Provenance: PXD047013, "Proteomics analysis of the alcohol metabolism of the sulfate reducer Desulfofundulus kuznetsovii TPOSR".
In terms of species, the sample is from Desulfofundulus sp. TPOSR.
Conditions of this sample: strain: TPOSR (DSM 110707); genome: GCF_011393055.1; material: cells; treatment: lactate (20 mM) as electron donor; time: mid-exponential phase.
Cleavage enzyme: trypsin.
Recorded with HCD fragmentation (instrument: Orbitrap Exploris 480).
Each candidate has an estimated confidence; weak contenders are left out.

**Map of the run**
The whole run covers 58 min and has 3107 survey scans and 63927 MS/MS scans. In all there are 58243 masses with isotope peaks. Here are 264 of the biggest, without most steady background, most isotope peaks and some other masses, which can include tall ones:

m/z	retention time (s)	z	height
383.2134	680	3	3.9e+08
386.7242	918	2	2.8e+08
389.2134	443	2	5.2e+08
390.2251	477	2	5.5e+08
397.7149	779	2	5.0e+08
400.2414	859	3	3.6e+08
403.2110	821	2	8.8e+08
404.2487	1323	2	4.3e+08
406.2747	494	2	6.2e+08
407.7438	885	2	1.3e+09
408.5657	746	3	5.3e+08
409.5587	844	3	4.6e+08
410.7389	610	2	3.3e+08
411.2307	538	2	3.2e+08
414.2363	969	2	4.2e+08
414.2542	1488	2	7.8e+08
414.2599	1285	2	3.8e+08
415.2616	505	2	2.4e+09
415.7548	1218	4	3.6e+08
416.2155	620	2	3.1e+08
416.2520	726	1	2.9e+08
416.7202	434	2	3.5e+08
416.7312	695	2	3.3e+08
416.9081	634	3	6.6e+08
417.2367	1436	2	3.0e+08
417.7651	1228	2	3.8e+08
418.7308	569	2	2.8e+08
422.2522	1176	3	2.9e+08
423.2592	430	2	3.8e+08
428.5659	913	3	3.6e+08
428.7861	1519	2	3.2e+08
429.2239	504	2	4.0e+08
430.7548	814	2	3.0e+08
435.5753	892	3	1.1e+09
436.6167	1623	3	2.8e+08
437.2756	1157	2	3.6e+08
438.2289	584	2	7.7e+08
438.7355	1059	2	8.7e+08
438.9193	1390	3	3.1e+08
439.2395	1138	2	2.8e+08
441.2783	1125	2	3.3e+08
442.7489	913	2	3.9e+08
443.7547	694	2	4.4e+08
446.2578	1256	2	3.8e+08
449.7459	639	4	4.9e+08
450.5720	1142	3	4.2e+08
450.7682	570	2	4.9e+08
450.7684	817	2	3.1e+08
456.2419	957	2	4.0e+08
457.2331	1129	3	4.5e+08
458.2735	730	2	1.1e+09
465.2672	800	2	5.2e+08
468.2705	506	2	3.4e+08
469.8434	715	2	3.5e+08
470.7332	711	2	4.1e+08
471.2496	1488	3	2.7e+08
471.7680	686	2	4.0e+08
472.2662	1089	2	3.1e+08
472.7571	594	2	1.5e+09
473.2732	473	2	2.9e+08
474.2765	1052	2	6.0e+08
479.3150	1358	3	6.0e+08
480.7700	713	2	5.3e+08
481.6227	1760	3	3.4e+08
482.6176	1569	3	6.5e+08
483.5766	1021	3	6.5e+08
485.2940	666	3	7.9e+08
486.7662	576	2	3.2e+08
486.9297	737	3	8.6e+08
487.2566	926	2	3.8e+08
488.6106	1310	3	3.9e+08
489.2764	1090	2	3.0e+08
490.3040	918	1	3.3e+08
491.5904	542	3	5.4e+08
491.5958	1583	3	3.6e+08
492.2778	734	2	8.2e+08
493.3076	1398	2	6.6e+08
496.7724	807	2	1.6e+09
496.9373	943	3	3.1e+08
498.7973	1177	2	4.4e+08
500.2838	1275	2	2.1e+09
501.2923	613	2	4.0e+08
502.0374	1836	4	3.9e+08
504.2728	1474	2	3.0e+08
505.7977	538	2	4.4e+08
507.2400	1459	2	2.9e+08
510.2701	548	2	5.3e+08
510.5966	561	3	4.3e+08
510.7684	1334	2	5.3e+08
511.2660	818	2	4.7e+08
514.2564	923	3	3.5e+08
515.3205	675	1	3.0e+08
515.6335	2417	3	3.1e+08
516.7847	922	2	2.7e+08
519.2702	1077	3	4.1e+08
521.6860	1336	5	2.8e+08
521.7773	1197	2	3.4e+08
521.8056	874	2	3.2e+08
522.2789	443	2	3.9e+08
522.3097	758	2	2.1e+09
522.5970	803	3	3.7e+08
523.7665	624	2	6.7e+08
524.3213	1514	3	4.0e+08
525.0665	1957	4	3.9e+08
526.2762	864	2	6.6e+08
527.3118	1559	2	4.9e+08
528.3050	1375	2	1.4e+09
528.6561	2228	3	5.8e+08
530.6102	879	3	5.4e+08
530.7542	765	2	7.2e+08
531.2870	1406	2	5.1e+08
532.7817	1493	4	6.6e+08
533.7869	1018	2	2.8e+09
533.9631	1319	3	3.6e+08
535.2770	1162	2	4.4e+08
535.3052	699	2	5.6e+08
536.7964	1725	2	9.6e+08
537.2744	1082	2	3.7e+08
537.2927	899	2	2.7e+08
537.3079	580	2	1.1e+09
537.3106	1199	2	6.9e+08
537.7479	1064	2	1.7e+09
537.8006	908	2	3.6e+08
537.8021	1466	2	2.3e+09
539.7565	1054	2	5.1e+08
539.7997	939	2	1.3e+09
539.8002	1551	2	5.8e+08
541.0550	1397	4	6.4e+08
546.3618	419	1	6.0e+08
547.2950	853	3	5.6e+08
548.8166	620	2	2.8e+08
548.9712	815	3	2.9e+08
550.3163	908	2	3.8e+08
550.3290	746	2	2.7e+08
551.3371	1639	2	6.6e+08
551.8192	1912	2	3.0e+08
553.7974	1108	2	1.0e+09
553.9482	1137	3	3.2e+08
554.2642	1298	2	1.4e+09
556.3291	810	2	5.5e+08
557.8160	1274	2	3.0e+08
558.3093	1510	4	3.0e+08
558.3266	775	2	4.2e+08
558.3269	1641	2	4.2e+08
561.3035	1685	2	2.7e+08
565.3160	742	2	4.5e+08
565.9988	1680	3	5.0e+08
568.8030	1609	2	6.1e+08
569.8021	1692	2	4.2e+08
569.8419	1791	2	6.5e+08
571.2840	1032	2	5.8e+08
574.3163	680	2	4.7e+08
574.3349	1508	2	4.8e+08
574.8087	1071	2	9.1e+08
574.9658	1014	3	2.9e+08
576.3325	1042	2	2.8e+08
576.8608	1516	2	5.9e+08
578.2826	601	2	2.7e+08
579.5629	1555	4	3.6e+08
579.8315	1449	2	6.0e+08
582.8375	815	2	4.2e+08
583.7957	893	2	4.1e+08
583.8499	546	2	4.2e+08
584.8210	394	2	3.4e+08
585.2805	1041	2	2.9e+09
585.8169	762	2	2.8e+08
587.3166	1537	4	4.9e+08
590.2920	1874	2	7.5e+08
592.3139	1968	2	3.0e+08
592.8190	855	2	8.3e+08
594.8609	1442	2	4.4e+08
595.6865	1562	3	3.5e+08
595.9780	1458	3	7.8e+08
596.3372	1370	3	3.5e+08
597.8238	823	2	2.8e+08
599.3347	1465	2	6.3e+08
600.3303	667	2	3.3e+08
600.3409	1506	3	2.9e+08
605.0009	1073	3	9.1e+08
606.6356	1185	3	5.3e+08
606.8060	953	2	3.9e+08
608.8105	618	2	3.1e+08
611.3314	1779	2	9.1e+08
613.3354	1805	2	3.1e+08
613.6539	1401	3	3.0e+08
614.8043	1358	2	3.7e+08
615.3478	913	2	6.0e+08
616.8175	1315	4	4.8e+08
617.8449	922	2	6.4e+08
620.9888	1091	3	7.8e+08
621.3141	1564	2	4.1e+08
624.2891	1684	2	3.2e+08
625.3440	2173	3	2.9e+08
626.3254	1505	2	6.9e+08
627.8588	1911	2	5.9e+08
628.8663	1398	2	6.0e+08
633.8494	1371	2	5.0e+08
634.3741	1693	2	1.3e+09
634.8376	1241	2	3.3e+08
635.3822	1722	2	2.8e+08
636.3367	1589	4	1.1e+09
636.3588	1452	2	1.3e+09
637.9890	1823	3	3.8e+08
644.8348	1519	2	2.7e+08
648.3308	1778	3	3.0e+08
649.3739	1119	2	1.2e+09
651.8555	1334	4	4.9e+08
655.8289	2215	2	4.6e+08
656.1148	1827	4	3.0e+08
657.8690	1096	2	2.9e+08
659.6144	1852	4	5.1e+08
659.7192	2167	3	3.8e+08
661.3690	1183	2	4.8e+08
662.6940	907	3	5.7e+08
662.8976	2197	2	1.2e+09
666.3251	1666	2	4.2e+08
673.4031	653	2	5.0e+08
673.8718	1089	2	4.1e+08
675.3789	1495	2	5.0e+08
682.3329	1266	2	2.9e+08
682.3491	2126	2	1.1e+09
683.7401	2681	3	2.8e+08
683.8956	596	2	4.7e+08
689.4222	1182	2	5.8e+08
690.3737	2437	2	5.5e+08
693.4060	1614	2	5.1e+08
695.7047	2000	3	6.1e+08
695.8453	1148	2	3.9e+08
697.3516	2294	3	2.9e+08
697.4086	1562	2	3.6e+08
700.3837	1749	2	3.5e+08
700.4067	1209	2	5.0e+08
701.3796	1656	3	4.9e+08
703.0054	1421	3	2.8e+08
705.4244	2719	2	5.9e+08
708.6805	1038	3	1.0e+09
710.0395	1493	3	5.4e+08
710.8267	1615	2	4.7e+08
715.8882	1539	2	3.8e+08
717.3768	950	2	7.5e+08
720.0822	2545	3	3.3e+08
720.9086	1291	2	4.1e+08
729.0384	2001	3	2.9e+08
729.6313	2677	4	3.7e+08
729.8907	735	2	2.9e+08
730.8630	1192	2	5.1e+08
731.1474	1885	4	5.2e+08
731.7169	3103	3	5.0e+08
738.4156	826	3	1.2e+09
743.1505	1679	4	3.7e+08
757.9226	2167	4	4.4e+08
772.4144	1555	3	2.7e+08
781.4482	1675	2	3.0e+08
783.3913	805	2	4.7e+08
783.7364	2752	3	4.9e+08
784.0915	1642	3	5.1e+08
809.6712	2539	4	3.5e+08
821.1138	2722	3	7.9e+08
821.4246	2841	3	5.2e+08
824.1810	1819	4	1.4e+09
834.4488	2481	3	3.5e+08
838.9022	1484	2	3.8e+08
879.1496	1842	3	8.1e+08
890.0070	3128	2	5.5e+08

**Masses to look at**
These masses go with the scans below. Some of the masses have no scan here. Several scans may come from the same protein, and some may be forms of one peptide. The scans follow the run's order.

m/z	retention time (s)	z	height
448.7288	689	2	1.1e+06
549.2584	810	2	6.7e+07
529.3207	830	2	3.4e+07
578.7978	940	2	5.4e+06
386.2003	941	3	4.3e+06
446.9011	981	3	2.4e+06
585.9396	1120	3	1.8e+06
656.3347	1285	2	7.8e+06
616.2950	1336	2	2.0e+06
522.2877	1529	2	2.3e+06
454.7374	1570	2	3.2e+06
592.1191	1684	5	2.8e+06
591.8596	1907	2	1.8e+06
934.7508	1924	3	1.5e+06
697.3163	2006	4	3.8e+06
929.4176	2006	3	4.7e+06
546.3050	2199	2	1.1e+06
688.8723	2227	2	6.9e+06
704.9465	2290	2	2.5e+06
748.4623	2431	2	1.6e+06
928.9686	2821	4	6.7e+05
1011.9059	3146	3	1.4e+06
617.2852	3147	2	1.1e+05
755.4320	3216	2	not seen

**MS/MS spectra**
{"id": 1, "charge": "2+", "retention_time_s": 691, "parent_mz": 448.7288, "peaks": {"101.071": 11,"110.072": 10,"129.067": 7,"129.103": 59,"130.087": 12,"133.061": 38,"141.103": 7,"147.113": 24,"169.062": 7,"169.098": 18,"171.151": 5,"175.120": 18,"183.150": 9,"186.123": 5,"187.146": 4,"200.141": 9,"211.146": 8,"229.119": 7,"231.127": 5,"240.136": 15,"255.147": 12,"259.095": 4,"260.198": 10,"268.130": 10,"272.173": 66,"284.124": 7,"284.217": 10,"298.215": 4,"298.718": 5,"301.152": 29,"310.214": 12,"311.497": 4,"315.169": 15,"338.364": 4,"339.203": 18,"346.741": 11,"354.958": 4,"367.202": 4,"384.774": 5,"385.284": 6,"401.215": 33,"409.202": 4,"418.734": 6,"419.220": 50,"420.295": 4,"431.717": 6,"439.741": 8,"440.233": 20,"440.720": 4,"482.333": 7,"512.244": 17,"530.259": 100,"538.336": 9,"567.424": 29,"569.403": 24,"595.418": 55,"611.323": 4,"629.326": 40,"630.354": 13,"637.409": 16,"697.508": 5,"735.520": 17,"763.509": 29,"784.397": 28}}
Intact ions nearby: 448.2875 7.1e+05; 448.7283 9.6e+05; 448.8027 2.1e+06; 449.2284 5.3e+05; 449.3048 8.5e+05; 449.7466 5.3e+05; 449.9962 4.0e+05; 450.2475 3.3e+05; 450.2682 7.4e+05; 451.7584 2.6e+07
What each peak is: {"b2": 169.062, "y1": 175.120, "a3": 240.136, "y2-NH3": 255.147, "b3": 268.130, "y2": 272.173, "y5++": 315.169, "a4": 339.203, "b4": 367.202, "y3": 401.215, "y4-H2O": 512.244, "y4": 530.259, "y5-H2O": 611.323, "y5": 629.326}
Likeliest peptide: (pyro)-EGVVEEPR (likely)

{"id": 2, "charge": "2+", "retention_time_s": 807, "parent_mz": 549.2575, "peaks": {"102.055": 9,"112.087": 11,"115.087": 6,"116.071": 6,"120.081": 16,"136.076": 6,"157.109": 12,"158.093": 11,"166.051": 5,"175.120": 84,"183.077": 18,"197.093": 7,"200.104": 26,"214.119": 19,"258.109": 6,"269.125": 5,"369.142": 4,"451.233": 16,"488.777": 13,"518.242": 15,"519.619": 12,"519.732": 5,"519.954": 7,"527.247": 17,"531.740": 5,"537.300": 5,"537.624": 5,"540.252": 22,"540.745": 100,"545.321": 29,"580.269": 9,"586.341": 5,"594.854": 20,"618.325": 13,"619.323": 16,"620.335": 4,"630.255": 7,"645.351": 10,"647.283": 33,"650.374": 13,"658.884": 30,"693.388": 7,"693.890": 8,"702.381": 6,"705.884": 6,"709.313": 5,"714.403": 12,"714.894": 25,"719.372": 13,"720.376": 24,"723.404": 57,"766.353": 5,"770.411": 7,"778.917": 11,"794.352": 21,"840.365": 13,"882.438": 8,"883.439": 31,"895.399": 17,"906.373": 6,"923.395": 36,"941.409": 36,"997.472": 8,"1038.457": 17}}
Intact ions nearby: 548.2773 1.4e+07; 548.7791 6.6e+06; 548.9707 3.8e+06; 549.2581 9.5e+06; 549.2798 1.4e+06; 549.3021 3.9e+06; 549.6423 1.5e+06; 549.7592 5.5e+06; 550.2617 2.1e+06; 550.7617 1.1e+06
What each peak is: {"imm E": 102.055, "imm R-NH3": 112.087, "imm F": 120.081, "y1-H2O": 157.109, "y1-NH3": 158.093, "y1": 175.120, "y3": 451.233, "b4": 518.242, "parent-H2O++": 540.252, "parent-NH3++": 540.745, "y4": 580.269, "b5-NH3": 630.255, "b5": 647.283, "y5": 709.313, "a6": 766.353, "b6": 794.352, "y6": 840.365, "a7": 895.399, "b7-NH3": 906.373, "b7": 923.395, "y7": 941.409}
Likeliest peptide: RTMEEFER (confident)

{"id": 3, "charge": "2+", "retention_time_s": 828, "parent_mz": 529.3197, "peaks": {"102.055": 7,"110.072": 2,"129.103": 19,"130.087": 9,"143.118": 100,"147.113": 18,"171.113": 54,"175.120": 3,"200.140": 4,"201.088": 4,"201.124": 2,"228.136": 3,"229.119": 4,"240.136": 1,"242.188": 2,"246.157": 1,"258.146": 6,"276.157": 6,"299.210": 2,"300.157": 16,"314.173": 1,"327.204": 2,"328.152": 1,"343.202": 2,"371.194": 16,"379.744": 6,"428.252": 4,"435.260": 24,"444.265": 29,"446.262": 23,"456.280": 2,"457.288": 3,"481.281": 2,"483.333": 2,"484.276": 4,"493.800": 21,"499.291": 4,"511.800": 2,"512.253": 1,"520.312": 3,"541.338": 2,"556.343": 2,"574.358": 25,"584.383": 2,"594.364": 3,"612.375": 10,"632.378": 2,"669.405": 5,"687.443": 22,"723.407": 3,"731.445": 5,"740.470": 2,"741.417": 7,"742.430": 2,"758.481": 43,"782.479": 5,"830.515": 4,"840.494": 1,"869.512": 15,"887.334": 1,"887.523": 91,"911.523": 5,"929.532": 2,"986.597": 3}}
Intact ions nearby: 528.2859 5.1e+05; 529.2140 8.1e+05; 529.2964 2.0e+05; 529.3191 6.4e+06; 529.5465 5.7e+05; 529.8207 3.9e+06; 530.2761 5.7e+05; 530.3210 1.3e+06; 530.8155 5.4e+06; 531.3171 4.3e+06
What each peak is: {"imm E": 102.055, "a2": 143.118, "b2": 171.113, "AE internal": 201.088, "LS internal": 201.124, "KL internal": 242.188, "y3-H2O": 258.146, "y3": 276.157, "KLG internal": 299.210, "a4": 343.202, "b4": 371.194, "y5-H2O": 428.252, "b9++": 435.260, "y9++": 444.265, "y5": 446.262, "b5-H2O": 481.281, "b5": 499.291, "parent-H2O++": 520.312, "y6-H2O": 541.338, "a6": 584.383, "b6-H2O": 594.364, "b6": 612.375, "y7": 687.443, "b8": 782.479, "b9": 869.512, "y9": 887.523}
Likeliest peptide: VAAEKLGLSGL (possible) or VAEAKLGLSGL (possible)
Two adjacent residues could be the other way round.

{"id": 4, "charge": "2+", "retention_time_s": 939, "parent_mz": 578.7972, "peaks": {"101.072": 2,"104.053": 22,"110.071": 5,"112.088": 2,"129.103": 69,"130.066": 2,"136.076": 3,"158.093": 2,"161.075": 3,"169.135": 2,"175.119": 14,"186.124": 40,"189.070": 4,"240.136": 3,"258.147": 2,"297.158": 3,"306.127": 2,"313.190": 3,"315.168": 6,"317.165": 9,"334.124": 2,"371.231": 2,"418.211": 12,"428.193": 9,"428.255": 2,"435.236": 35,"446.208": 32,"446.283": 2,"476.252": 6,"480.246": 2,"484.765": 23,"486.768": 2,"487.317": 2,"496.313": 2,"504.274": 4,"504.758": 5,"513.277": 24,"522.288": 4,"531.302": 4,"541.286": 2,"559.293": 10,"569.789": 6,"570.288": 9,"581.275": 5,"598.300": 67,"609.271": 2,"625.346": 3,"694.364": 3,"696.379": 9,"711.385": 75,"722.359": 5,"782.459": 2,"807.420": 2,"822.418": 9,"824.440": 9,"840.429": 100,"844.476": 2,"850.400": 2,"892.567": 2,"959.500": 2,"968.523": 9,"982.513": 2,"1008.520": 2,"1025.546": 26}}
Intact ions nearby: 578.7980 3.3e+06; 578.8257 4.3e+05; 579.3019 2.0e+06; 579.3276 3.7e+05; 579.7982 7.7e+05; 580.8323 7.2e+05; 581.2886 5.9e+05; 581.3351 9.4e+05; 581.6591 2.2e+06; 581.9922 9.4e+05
What each peak is: {"imm M": 104.053, "imm R-NH3": 112.088, "imm Y": 136.076, "y1-NH3": 158.093, "a2": 161.075, "y1": 175.119, "GK internal": 186.124, "b2": 189.070, "KE-H2O internal": 240.136, "KE internal": 258.147, "GKE-H2O internal": 297.158, "GKE internal": 315.168, "b3": 317.165, "KEI internal": 371.231, "y3-NH3": 418.211, "b4-H2O": 428.193, "GKEI internal": 428.255, "y3": 435.236, "b4": 446.208, "y7-NH3++": 476.252, "y7++": 484.765, "y8-H2O++": 504.274, "y8-NH3++": 504.758, "y8++": 513.277, "a5": 531.302, "b5-H2O": 541.286, "b5": 559.293, "parent-H2O++": 569.789, "parent-NH3++": 570.288, "y4-NH3": 581.275, "y4": 598.300, "y5-NH3": 694.364, "y5": 711.385, "b6": 722.359, "y6-H2O": 822.418, "y6": 840.429, "y7": 968.523, "y8-NH3": 1008.520, "y8": 1025.546}
Likeliest peptide: MGKEIYPYR (confident)

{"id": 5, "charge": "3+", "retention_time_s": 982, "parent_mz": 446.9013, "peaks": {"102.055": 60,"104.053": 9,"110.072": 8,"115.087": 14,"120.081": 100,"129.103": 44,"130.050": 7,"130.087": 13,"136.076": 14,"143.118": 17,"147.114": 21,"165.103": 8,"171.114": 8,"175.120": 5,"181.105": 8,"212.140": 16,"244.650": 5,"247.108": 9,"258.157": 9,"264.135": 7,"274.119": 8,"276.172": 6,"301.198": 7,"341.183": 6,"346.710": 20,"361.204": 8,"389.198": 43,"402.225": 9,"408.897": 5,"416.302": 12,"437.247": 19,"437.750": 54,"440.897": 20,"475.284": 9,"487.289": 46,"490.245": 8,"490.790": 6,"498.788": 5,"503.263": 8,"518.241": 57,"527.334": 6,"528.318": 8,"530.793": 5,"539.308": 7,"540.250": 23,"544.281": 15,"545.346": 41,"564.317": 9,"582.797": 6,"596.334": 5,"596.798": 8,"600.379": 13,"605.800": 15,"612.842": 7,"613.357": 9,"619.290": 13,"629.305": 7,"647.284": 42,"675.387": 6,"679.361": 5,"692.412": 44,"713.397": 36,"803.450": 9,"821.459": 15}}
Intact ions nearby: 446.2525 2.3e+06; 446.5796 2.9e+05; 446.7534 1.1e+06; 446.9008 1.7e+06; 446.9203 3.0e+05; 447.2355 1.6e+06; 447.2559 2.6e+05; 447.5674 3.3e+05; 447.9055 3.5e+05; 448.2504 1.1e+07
Compared with scan 2, this peptide measures about 241.18 Da heavier. The peaks in common include scan 2's b4 and b5. Moved by the same mass: scan 2's y1 to 416.302 (y3 here), y3 to 692.412 (y5 here), y4 to 821.459 (y6 here).
What each peak is: {"imm E": 102.055, "imm M": 104.053, "imm F": 120.081, "y1-H2O": 129.103, "y1-NH3": 130.087, "y1": 147.114, "b2": 258.157, "y5++": 346.710, "a3": 361.204, "b3": 389.198, "y6-H2O++": 402.225, "y3": 416.302, "parent-H2O+++": 440.897, "a4": 490.245, "b4": 518.241, "y4-H2O": 527.334, "y4-NH3": 528.318, "b8++": 540.250, "y4": 545.346, "y9-H2O++": 582.797, "b9++": 596.798, "a5": 619.290, "b5": 647.284, "y5-NH3": 675.387, "y5": 692.412, "y6-H2O": 803.450, "y6": 821.459}
Likeliest peptide: RTMEEFERLK (confident)

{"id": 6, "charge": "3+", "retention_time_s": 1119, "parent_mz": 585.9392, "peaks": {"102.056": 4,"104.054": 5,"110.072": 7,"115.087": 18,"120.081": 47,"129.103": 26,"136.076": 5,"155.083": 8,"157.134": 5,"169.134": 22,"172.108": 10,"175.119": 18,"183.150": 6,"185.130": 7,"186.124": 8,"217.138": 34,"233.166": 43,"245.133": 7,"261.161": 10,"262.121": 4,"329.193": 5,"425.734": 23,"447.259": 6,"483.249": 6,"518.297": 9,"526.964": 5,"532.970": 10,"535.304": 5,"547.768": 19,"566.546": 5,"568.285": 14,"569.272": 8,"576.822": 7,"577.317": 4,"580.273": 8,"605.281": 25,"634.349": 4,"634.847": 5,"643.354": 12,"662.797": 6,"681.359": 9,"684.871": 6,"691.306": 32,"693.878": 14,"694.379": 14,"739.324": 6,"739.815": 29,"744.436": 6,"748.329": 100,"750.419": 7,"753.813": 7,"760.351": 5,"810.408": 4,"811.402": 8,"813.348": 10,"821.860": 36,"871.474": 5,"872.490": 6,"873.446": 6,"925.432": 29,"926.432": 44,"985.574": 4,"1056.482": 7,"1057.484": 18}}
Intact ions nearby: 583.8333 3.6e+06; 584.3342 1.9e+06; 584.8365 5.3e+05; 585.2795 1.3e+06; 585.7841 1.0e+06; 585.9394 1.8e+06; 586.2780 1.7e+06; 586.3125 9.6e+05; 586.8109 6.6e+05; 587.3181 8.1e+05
What each peak is: {"imm E": 102.056, "imm M": 104.054, "imm F": 120.081, "y1": 175.119, "a2": 233.166, "b2": 261.161, "FN internal": 262.121, "y7++": 425.734, "y8++": 483.249, "y9++": 547.768, "y10++": 605.281, "y11++": 662.797, "y12++": 691.306, "y13-H2O++": 739.324, "y13-NH3++": 739.815, "y13++": 748.329, "y14-NH3++": 813.348, "y14++": 821.860}
Likeliest peptide: LFNGDDEDSTTMVRR (confident)

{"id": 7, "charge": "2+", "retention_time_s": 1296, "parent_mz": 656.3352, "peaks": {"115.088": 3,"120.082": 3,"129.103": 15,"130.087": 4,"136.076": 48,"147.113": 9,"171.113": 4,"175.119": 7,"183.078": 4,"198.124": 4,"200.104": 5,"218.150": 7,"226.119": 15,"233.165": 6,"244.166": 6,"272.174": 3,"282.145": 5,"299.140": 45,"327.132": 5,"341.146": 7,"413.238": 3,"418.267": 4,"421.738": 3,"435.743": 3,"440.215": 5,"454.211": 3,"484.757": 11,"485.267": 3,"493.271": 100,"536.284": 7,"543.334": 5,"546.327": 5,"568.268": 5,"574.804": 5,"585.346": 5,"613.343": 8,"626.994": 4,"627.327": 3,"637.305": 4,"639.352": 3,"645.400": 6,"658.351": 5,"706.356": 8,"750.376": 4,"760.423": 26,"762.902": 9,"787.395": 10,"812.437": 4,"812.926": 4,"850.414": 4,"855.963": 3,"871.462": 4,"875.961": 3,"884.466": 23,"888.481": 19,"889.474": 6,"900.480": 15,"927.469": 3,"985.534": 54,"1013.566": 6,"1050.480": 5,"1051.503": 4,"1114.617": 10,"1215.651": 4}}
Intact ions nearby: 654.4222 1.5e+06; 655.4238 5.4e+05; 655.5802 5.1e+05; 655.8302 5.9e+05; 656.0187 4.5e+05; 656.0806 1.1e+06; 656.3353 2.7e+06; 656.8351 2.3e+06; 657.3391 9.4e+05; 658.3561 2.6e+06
What each peak is: {"y1-H2O": 129.103, "y1-NH3": 130.087, "imm Y": 136.076, "y1": 147.113, "PQ-CO internal": 198.124, "y2": 218.150, "PQ internal": 226.119, "a2": 299.140, "b2": 327.132, "PQD internal": 341.146, "y4": 418.267, "y8-H2O++": 435.743, "PQDV internal": 440.215, "y9-NH3++": 484.757, "y9++": 493.271, "y5": 546.327, "y10++": 574.804, "y6": 645.400, "y7": 760.423, "y8-NH3": 871.462, "y8": 888.481, "y9": 985.534}
Likeliest peptide: YYPQDVQSIAK (confident)

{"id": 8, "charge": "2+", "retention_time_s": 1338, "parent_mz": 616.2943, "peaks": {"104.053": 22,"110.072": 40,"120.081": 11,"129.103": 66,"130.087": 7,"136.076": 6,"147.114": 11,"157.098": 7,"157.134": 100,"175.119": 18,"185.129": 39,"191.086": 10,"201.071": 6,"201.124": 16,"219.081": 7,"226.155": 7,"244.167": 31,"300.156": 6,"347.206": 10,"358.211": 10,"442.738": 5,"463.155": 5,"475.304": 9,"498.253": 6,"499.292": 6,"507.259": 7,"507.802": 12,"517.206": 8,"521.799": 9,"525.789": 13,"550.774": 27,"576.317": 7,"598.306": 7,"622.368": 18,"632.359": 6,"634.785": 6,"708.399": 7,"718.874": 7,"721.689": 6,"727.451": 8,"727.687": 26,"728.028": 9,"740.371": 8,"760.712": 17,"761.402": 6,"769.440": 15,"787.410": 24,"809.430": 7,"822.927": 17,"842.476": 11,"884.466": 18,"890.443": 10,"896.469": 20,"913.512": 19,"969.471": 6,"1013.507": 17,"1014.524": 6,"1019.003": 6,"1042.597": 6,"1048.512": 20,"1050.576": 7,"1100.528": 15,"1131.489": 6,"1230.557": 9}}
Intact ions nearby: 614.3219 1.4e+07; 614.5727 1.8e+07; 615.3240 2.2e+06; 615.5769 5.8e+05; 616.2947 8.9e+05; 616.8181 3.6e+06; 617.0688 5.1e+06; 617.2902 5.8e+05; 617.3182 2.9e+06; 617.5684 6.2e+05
What each peak is: -
Likeliest peptide: unknown

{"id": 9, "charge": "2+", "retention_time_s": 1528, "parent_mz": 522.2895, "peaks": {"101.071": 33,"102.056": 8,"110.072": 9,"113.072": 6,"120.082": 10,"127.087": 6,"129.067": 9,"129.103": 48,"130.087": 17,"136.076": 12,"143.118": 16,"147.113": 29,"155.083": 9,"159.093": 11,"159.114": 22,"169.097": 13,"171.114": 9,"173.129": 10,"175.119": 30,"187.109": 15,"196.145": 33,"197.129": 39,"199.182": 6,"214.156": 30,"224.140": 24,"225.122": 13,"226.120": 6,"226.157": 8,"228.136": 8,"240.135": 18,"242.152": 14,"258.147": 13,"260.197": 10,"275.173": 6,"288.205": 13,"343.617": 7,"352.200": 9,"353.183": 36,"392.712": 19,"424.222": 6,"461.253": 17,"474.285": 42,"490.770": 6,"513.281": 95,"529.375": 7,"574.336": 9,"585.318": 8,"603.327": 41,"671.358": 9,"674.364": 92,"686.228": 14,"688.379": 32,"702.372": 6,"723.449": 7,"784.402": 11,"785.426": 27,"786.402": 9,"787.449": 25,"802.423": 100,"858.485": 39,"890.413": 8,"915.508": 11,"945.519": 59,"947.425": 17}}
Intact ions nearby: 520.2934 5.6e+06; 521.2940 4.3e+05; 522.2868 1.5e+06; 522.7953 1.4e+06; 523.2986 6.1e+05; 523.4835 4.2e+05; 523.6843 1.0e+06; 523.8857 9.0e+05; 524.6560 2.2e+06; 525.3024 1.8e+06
What each peak is: {"a1": 101.071, "imm E": 102.056, "imm W": 159.093, "y1": 175.119, "a2": 214.156, "b2-H2O": 224.140, "b2-NH3": 225.122, "b2": 242.152, "y2": 288.205, "b3-H2O": 352.200, "b3-NH3": 353.183, "y6-H2O++": 392.712, "b4-NH3": 424.222, "y3": 474.285, "parent-H2O++": 513.281, "y4-H2O": 585.318, "y4": 603.327, "y5": 674.364, "y6": 802.423, "y7": 915.508}
Likeliest peptide: QLQAEWIR (confident)

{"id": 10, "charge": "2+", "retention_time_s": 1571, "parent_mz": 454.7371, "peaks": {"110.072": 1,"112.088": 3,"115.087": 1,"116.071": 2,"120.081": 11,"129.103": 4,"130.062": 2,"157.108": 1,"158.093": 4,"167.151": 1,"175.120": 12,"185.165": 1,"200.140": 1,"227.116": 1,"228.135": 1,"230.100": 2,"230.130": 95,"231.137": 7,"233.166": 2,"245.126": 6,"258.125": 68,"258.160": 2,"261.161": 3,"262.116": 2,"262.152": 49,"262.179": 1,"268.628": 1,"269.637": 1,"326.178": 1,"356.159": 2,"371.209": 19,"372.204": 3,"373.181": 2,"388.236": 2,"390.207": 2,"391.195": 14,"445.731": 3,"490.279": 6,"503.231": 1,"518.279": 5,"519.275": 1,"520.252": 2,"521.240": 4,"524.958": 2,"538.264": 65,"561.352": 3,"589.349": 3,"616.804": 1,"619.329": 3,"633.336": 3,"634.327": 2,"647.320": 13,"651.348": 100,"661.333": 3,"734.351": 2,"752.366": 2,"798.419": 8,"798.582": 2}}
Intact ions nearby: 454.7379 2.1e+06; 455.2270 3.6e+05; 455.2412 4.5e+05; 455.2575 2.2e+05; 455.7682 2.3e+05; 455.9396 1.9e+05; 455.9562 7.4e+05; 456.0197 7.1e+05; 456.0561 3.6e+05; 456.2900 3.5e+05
What each peak is: -
Likeliest peptide: unassigned

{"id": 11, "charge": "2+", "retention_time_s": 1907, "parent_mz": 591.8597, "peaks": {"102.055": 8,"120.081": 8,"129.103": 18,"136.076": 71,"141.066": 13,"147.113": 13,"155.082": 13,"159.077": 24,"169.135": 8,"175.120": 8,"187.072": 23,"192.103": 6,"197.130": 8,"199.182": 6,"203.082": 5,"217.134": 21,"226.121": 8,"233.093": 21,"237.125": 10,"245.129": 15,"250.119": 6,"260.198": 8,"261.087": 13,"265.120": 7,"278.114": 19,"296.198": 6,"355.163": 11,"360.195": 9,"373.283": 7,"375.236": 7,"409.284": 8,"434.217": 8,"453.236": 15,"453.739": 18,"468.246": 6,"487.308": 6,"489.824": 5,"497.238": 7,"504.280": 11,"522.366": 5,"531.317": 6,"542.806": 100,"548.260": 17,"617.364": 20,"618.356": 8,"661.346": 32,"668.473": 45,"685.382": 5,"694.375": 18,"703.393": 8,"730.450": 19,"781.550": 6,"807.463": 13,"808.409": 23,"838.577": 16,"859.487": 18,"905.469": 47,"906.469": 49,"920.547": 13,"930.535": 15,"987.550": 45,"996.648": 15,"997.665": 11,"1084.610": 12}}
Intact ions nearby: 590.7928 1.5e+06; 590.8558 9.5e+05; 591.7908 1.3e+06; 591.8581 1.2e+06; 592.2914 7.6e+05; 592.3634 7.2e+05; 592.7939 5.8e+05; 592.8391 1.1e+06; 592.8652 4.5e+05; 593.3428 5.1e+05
What each peak is: {"imm E": 102.055, "y1-H2O": 129.103, "y1": 147.113, "a2": 159.077, "b2": 187.072, "y2": 260.198, "y3": 373.283, "y10-H2O++": 489.824, "b6-H2O": 497.238, "y6": 668.473, "y7": 781.550, "y8": 838.577, "y10": 996.648}
Likeliest peptide: GEGTGLPVVLLK (confident)

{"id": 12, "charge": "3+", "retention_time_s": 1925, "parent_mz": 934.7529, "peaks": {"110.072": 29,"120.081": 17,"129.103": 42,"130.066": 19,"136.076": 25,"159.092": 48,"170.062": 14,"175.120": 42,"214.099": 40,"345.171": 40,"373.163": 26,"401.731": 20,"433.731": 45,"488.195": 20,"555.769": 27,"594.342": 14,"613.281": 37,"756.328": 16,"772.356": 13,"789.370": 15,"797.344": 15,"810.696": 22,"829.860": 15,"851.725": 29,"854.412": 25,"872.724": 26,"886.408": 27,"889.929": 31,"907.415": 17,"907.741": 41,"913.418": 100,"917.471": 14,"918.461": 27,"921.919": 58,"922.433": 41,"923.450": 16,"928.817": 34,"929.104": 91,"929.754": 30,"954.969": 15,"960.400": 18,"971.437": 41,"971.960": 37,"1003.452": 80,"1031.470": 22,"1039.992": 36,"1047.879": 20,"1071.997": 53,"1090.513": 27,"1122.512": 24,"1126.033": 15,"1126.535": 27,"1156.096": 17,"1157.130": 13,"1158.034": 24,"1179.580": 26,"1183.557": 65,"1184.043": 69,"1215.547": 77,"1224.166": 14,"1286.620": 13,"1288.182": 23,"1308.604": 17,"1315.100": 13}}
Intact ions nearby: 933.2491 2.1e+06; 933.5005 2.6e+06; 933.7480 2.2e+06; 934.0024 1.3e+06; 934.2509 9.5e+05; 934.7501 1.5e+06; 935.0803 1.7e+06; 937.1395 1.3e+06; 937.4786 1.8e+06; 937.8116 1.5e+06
What each peak is: {"imm H": 110.072, "imm F": 120.081, "imm Y": 136.076, "imm W": 159.092, "y1": 175.120, "a2": 345.171, "b2": 373.163, "y7-CH4SO++": 401.731, "y7++": 433.731, "b3": 488.195, "y9++": 555.769, "y10++": 613.281, "y13++": 756.328, "y20+++": 772.356, "b6": 797.344, "y21+++": 810.696, "y14++": 829.860, "y22+++": 872.724, "y15++": 886.408, "y16-CH4SO++": 889.929, "y16-NH3++": 913.418, "y16++": 921.919, "b7": 960.400, "y17++": 1003.452, "y18-CH4SO++": 1039.992, "y18++": 1071.997, "y19-CH4SO++": 1090.513, "y19++": 1122.512, "y20-CH4SO++": 1126.033, "b9-H2O": 1126.535, "y20++": 1158.034, "y21++": 1215.547, "y22++": 1308.604}
Likeliest peptide: WWDATHYALFNGDDEDSTTM(ox)VRR (confident)

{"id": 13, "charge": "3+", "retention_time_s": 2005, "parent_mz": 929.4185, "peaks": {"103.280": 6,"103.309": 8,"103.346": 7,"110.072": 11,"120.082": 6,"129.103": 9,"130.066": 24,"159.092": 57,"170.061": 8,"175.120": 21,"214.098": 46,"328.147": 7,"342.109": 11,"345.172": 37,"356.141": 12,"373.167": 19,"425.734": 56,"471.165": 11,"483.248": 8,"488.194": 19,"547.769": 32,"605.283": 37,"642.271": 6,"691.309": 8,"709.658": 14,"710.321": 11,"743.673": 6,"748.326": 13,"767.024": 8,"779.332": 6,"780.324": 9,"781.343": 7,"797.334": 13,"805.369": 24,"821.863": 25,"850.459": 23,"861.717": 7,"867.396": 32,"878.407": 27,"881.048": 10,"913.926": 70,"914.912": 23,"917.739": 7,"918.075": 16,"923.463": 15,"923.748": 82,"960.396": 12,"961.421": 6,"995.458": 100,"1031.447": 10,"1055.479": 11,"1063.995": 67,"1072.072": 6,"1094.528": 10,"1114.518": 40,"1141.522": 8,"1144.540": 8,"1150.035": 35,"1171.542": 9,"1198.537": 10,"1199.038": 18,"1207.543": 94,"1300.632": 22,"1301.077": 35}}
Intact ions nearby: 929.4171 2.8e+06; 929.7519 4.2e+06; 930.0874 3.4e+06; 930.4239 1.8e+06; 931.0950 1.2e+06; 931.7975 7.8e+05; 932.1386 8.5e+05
Against scan 12, the neutral mass is about 16.00 Da lighter. The peaks in common include scan 12's b2, b3, b6, b7 and y1. Moved by the same mass, divided by the ion's charge: scan 12's y7++ to 425.734, y9++ to 547.769, y10++ to 605.283, y13++ to 748.326, y14++ to 821.863.
What each peak is: {"imm H": 110.072, "imm F": 120.082, "imm W": 159.092, "y1": 175.120, "a2": 345.172, "b2": 373.167, "y7++": 425.734, "y8++": 483.248, "b3": 488.194, "y9++": 547.769, "y10++": 605.283, "b5-H2O": 642.271, "y12++": 691.309, "y13++": 748.326, "y20+++": 767.024, "b6-H2O": 779.332, "b6": 797.334, "y21+++": 805.369, "y14++": 821.863, "y7": 850.459, "y22+++": 867.396, "y15++": 878.407, "y16++": 913.926, "parent-NH3+++": 923.748, "b7": 960.396, "y17++": 995.458, "b8": 1031.447, "y18-NH3++": 1055.479, "y18++": 1063.995, "y9": 1094.528, "y19++": 1114.518, "y20-NH3++": 1141.522, "b9": 1144.540, "y20++": 1150.035, "y21-H2O++": 1198.537, "y21-NH3++": 1199.038, "y21++": 1207.543}
Likeliest peptide: WWDATHYALFNGDDEDSTTMVRR (confident)

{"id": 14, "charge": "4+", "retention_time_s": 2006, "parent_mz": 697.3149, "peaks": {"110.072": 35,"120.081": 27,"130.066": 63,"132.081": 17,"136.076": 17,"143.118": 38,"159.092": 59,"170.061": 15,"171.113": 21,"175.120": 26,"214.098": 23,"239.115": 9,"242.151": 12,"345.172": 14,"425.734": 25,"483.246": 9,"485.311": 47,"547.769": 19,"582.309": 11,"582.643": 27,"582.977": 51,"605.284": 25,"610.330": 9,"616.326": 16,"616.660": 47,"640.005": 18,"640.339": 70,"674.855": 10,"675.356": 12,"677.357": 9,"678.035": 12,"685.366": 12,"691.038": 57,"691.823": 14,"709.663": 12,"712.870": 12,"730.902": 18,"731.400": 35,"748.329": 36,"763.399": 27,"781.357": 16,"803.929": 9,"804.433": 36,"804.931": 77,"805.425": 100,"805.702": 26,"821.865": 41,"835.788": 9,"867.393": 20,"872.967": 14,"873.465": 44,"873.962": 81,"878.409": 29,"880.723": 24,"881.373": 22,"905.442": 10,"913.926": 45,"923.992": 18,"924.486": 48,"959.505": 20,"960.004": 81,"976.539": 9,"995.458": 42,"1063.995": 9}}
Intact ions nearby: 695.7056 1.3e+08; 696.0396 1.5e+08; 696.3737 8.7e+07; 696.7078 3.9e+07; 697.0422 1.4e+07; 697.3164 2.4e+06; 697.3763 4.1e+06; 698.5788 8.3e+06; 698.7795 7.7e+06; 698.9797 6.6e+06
The same neutral mass as scan 13, at another charge and at about the same time. Shared peaks include scan 13's y10++, y13++, y14++, y15++, y16++, y17++, y18++ and y22+++.
What each peak is: {"imm H": 110.072, "imm F": 120.081, "imm Y": 136.076, "imm W": 159.092, "y1": 175.120, "a2": 345.172, "y7++": 425.734, "y8++": 483.246, "y9++": 547.769, "y10++": 605.284, "y18+++": 709.663, "y13++": 748.329, "y14++": 821.865, "y22+++": 867.393, "y15++": 878.409, "y16++": 913.926, "y17++": 995.458, "y18++": 1063.995}
Likeliest peptide: WWDATHYALFNGDDEDSTTMVRR (confident)

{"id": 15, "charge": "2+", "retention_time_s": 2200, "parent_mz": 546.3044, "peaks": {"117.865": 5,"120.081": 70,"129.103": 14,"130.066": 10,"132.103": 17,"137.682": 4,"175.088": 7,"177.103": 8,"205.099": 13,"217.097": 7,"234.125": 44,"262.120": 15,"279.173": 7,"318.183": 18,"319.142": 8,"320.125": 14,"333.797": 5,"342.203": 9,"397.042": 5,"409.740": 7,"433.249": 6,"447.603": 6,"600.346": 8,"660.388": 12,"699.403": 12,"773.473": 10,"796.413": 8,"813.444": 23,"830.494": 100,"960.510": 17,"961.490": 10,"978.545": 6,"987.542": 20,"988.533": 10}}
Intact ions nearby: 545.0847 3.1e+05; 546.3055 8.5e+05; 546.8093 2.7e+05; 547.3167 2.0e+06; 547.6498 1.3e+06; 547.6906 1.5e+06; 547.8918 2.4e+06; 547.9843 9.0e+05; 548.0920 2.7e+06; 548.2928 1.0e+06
What each peak is: {"imm F": 120.081, "y1": 132.103, "FG-CO internal": 177.103, "FG internal": 205.099, "a2": 234.125, "b2": 262.120, "y2": 279.173, "y3-H2O": 318.183, "b3": 319.142, "y4": 433.249, "y6": 660.388, "y7": 773.473, "b8-NH3": 796.413, "b8": 813.444, "y8": 830.494, "b9": 960.510}
Likeliest peptide: NFGLRAPGFL (confident)

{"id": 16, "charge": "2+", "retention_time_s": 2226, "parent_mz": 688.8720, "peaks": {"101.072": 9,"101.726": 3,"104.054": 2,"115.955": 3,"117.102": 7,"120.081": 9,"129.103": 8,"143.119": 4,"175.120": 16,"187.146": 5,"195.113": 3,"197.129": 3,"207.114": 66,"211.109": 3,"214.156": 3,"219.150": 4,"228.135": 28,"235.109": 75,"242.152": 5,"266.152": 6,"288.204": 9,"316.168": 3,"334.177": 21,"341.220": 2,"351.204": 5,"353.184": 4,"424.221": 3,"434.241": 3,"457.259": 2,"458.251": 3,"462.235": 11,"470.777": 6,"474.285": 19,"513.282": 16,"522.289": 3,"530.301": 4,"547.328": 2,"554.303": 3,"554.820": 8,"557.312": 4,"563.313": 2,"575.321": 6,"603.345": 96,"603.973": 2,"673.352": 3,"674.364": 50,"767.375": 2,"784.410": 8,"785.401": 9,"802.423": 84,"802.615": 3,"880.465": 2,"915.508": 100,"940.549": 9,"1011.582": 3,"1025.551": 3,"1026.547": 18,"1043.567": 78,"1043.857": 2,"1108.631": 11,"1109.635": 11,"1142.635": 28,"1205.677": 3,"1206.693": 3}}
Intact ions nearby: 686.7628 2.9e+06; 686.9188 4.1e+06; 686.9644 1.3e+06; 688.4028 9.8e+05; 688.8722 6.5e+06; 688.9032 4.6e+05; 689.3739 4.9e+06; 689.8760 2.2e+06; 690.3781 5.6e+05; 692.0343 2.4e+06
Relative to scan 9, this peptide measures about 333.16 Da heavier. The peaks in common include scan 9's y1, y2, y3, y5, y6 and y7. Shifted by that mass: that scan's b2 to 575.321 (b5 here).
What each peak is: {"imm Q": 101.072, "imm F": 120.081, "y1": 175.120, "a2": 207.114, "QL-CO internal": 214.156, "VQ internal": 228.135, "b2": 235.109, "QL internal": 242.152, "y2": 288.204, "b3-H2O": 316.168, "b3": 334.177, "VQL internal": 341.220, "a4": 434.241, "y3-NH3": 457.259, "b4": 462.235, "y3": 474.285, "y8-H2O++": 513.282, "y8++": 522.289, "a5": 547.328, "b5-H2O": 557.312, "y9-NH3++": 563.313, "b5": 575.321, "y5": 674.364, "y6-H2O": 784.410, "y6-NH3": 785.401, "y6": 802.423, "y7": 915.508, "y8-H2O": 1025.551, "y8-NH3": 1026.547, "y8": 1043.567, "y9": 1142.635}
Likeliest peptide: SFVQLQAEWIR (confident)

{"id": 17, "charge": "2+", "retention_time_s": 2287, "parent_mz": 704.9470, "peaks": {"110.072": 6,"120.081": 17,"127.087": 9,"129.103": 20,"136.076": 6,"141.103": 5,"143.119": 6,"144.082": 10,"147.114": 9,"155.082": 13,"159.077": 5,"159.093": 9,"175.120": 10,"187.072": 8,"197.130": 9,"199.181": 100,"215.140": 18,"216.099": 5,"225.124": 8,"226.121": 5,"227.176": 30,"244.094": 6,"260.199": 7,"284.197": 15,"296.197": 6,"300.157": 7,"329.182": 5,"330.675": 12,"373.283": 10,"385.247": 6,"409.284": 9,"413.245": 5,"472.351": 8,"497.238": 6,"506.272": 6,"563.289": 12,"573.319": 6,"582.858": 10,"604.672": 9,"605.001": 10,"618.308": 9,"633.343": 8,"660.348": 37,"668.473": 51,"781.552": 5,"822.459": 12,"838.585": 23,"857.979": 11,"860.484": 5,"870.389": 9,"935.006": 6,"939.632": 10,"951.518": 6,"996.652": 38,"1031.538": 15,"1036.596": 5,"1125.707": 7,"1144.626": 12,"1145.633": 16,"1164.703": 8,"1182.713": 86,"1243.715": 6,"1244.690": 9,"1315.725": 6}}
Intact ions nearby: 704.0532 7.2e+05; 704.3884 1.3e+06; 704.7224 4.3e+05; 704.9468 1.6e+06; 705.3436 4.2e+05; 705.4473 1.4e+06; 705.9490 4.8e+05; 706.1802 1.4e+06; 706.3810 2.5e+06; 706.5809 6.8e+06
Relative to scan 11, this peptide measures about 226.17 Da heavier. Shared peaks include scan 11's y1, y2, y3, y6, y7, y8 and y10. Moved by the same mass: that scan's b2 to 413.245 (b4 here).
What each peak is: {"y1-H2O": 129.103, "y1": 147.114, "GT internal": 159.077, "GE internal": 187.072, "PV internal": 197.130, "a2": 199.181, "GTG internal": 216.099, "b2": 227.176, "GEG internal": 244.094, "y2": 260.199, "b3": 284.197, "PVV internal": 296.197, "IGE internal": 300.157, "GTGL internal": 329.182, "y3": 373.283, "a4": 385.247, "LPVV internal": 409.284, "b4": 413.245, "y4": 472.351, "y12-H2O++": 582.858, "y6": 668.473, "y7": 781.552, "y8": 838.585, "y9": 939.632, "y10": 996.652, "b11": 1036.596, "y11": 1125.707, "y12-H2O": 1164.703, "y12": 1182.713}
Likeliest peptide: LIGEGTGLPVVLLK (confident)

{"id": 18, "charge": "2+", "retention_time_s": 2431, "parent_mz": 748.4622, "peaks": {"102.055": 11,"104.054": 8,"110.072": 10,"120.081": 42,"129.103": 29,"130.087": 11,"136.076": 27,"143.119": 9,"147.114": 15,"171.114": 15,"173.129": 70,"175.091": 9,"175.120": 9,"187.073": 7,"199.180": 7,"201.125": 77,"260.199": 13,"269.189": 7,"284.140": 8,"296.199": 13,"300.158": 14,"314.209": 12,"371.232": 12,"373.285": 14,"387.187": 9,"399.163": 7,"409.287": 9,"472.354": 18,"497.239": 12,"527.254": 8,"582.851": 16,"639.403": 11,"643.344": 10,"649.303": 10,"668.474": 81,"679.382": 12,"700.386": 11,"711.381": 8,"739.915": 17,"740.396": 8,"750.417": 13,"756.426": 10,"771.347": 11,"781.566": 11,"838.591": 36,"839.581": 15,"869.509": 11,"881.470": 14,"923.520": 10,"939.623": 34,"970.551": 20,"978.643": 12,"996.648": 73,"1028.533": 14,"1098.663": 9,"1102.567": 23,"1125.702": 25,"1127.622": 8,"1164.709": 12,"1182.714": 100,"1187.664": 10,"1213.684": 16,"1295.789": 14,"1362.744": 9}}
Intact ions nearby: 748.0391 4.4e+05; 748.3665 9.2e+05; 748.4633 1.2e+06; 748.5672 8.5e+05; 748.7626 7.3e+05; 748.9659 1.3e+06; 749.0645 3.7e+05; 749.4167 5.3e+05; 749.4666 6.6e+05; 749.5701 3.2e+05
Compared with scan 17, this peptide measures about 87.03 Da heavier. Recurring here: scan 17's y4, y6, y7, y8, y9, y10, y11 and y12. Shifted by that mass: that scan's b2 to 314.209 (b3 here), b3 to 371.232 (b4 here).
What each peak is: {"imm E": 102.055, "y1-H2O": 129.103, "y1-NH3": 130.087, "IG-CO internal": 143.119, "y1": 147.114, "IG internal": 171.114, "a2": 173.129, "GE internal": 187.073, "b2": 201.125, "y2": 260.199, "b3-H2O": 296.199, "IGE internal": 300.158, "b3": 314.209, "b4": 371.232, "y3": 373.285, "y4": 472.354, "y12-H2O++": 582.851, "y13-H2O++": 639.403, "y6": 668.474, "y7": 781.566, "y8": 838.591, "y9": 939.623, "y10-H2O": 978.643, "y10": 996.648, "y11": 1125.702, "y12-H2O": 1164.709, "y12": 1182.714, "y13": 1295.789}
Likeliest peptide: SLIGEGTGLPVVLLK (confident)

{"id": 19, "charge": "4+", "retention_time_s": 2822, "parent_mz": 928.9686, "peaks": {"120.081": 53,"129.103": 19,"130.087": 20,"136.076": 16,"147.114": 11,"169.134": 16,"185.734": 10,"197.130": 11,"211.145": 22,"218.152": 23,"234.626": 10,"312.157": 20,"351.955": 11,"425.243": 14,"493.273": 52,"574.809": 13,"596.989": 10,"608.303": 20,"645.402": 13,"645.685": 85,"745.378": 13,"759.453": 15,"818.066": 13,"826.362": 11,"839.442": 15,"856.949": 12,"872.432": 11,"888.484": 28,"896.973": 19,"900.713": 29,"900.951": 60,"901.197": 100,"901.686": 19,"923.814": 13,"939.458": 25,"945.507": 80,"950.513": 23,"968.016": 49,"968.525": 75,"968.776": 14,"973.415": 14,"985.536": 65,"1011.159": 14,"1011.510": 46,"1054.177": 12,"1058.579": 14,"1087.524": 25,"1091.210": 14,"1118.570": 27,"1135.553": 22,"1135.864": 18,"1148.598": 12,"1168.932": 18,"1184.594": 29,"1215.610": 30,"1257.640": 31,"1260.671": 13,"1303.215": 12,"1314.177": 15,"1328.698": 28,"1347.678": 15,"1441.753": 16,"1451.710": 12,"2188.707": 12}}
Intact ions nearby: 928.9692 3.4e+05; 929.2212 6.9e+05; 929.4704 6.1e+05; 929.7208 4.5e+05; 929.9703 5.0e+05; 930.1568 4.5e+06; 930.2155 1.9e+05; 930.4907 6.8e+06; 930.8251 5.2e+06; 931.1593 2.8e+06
Relative to scan 7, the neutral mass is about 2401.19 Da heavier. The peaks in common include scan 7's y1, y2, y6, y8, y9, y9++ and y10++.
What each peak is: {"imm F": 120.081, "y1-H2O": 129.103, "y1-NH3": 130.087, "imm Y": 136.076, "y1": 147.114, "b2": 211.145, "y2": 218.152, "PVD internal": 312.157, "b4": 425.243, "y9++": 493.273, "y10++": 574.809, "y6": 645.402, "y16+++": 645.685, "y8": 888.484, "b9": 939.458, "y16++": 968.016, "y9-NH3": 968.525, "y9": 985.536, "y25+++": 1011.159, "y26+++": 1054.177, "y18++": 1118.570, "y10": 1148.598, "y20++": 1257.640, "y21++": 1314.177}
Likeliest peptide: IPVDQEGAEFLFMWDPREIKYYPQDVQSIAK (confident)

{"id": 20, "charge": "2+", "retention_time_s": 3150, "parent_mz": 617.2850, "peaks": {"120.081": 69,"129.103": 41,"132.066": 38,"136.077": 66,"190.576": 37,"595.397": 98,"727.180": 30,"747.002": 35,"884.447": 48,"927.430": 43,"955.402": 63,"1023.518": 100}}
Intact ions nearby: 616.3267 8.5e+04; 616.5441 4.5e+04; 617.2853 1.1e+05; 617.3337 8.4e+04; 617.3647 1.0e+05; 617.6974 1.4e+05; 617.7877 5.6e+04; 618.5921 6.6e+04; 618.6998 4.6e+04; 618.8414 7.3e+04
What each peak is: {"imm F": 120.081, "y7": 884.447}
Likeliest peptide: M(ox)SDDFFKATR (possible)

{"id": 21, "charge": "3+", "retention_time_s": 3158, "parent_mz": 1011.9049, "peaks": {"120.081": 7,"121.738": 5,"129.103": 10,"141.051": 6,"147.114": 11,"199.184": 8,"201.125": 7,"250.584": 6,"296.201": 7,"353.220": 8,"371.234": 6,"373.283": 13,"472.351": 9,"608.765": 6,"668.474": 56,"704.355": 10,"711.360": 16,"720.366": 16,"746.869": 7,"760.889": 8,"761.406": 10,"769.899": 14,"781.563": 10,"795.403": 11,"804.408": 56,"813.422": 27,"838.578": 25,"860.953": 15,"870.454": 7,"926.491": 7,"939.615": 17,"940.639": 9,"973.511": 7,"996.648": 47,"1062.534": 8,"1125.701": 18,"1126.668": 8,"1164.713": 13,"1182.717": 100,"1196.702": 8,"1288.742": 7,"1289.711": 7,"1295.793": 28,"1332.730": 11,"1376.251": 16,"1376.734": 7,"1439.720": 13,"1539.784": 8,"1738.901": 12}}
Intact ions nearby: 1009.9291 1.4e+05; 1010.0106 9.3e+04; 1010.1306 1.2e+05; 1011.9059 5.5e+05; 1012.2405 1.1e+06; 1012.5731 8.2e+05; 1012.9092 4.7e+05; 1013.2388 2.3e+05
Against scan 18, this peptide measures about 1537.78 Da heavier. Shared peaks include that scan's y6, y7, y8, y9, y10, y11, y12 and y13. Moved by the same mass: that scan's b2 to 1738.901 (b16 here).
What each peak is: {"imm F": 120.081, "y1-H2O": 129.103, "y1": 147.114, "LS internal": 201.125, "PVV internal": 296.201, "b4-H2O": 353.220, "b4": 371.234, "y3": 373.283, "y4": 472.351, "y6": 668.474, "b13-H2O++": 711.360, "b13++": 720.366, "b14-H2O++": 760.889, "b14++": 769.899, "y7": 781.563, "b15-H2O++": 804.408, "b15++": 813.422, "y8": 838.578, "b16-H2O++": 860.953, "b17++": 926.491, "y9": 939.615, "y10": 996.648, "y11": 1125.701, "y12-H2O": 1164.713, "y12": 1182.717, "y24++": 1288.742, "y13": 1295.793, "b13": 1439.720, "b16": 1738.901}
Likeliest peptide: LGLSSGEFLDRYTVSLIGEGTGLPVVLLK (confident)

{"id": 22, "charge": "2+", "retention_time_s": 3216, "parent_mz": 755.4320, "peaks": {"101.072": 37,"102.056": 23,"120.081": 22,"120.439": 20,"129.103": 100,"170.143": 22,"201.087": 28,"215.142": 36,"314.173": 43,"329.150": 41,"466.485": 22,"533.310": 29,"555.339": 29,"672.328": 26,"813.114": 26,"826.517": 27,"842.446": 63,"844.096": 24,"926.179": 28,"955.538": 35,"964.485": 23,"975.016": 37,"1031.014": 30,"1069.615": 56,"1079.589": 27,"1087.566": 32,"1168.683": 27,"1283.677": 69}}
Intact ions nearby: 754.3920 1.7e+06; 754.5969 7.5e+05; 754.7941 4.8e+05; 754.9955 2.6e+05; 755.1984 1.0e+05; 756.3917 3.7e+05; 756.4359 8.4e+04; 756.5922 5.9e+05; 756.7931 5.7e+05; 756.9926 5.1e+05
What each peak is: -
Likeliest peptide: not identified

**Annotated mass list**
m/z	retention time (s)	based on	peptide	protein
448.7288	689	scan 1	(pyro)-EGVVEEPR (uncertain)	Fe-S oxidoreductase (A0A1M6JQL7), if the peptide is right
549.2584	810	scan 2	RTMEEFER	Fe-S oxidoreductase (A0A1M6JQL7)
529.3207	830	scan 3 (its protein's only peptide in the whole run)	VAAEKLGLSGL (uncertain)	Aldehyde:ferredoxin oxidoreductase (A0A1M6G6R8), if the peptide is right (rests on one peptide)
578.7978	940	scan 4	MGKEIYPYR	Fe-S oxidoreductase (A0A1M6JQL7)
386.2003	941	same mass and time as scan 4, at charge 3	MGKEIYPYR	Fe-S oxidoreductase (A0A1M6JQL7)
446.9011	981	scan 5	RTMEEFERLK	Fe-S oxidoreductase (A0A1M6JQL7)
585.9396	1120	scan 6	LFNGDDEDSTTMVRR	Fe-S oxidoreductase (A0A1M6JQL7)
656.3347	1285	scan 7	YYPQDVQSIAK	Fe-S oxidoreductase (A0A1M6JQL7)
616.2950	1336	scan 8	unlabelled	-
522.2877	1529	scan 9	QLQAEWIR	Fe-S oxidoreductase (A0A1M6JQL7)
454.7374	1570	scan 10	unlabelled	-
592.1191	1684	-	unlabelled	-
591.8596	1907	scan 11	GEGTGLPVVLLK	Uncharacterized protein (A0A1M6J456)
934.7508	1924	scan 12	WWDATHYALFNGDDEDSTTM(ox)VRR	Fe-S oxidoreductase (A0A1M6JQL7)
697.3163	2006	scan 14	WWDATHYALFNGDDEDSTTMVRR	Fe-S oxidoreductase (A0A1M6JQL7)
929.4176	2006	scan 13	WWDATHYALFNGDDEDSTTMVRR	Fe-S oxidoreductase (A0A1M6JQL7)
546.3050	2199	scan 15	NFGLRAPGFL	Fe-S oxidoreductase (A0A1M6JQL7)
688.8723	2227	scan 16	SFVQLQAEWIR	Fe-S oxidoreductase (A0A1M6JQL7)
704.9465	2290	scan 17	LIGEGTGLPVVLLK	Uncharacterized protein (A0A1M6J456)
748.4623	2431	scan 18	SLIGEGTGLPVVLLK	Uncharacterized protein (A0A1M6J456)
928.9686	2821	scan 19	IPVDQEGAEFLFMWDPREIKYYPQDVQSIAK	Fe-S oxidoreductase (A0A1M6JQL7)
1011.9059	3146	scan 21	LGLSSGEFLDRYTVSLIGEGTGLPVVLLK	Uncharacterized protein (A0A1M6J456)
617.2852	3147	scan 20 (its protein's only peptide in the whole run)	M(ox)SDDFFKATR (only a guess)	protein acetyllysine N-acetyltransferase (A0A6N7ILX5), if the peptide is right (rests on one peptide)
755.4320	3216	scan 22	unlabelled	-

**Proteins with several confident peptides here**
- Scans 2, 4, 5, 6, 7, 9, 12, 13, 14, 15, 16 and 19: 10 peptides of Fe-S oxidoreductase (SAMN02745219_02671, A0A1M6JQL7, Desulfofundulus thermosubterraneus). These scans cover residues 106-115, 158-188, 203-234, 267-277 and 343-351 of its 417 residues. Scan 1 may belong here too.
- Scans 11, 17, 18 and 21: 4 peptides of Uncharacterized protein (SAMN02745219_02499, A0A1M6J456, Desulfofundulus thermosubterraneus). These scans cover residues 48-76 of its 256 residues.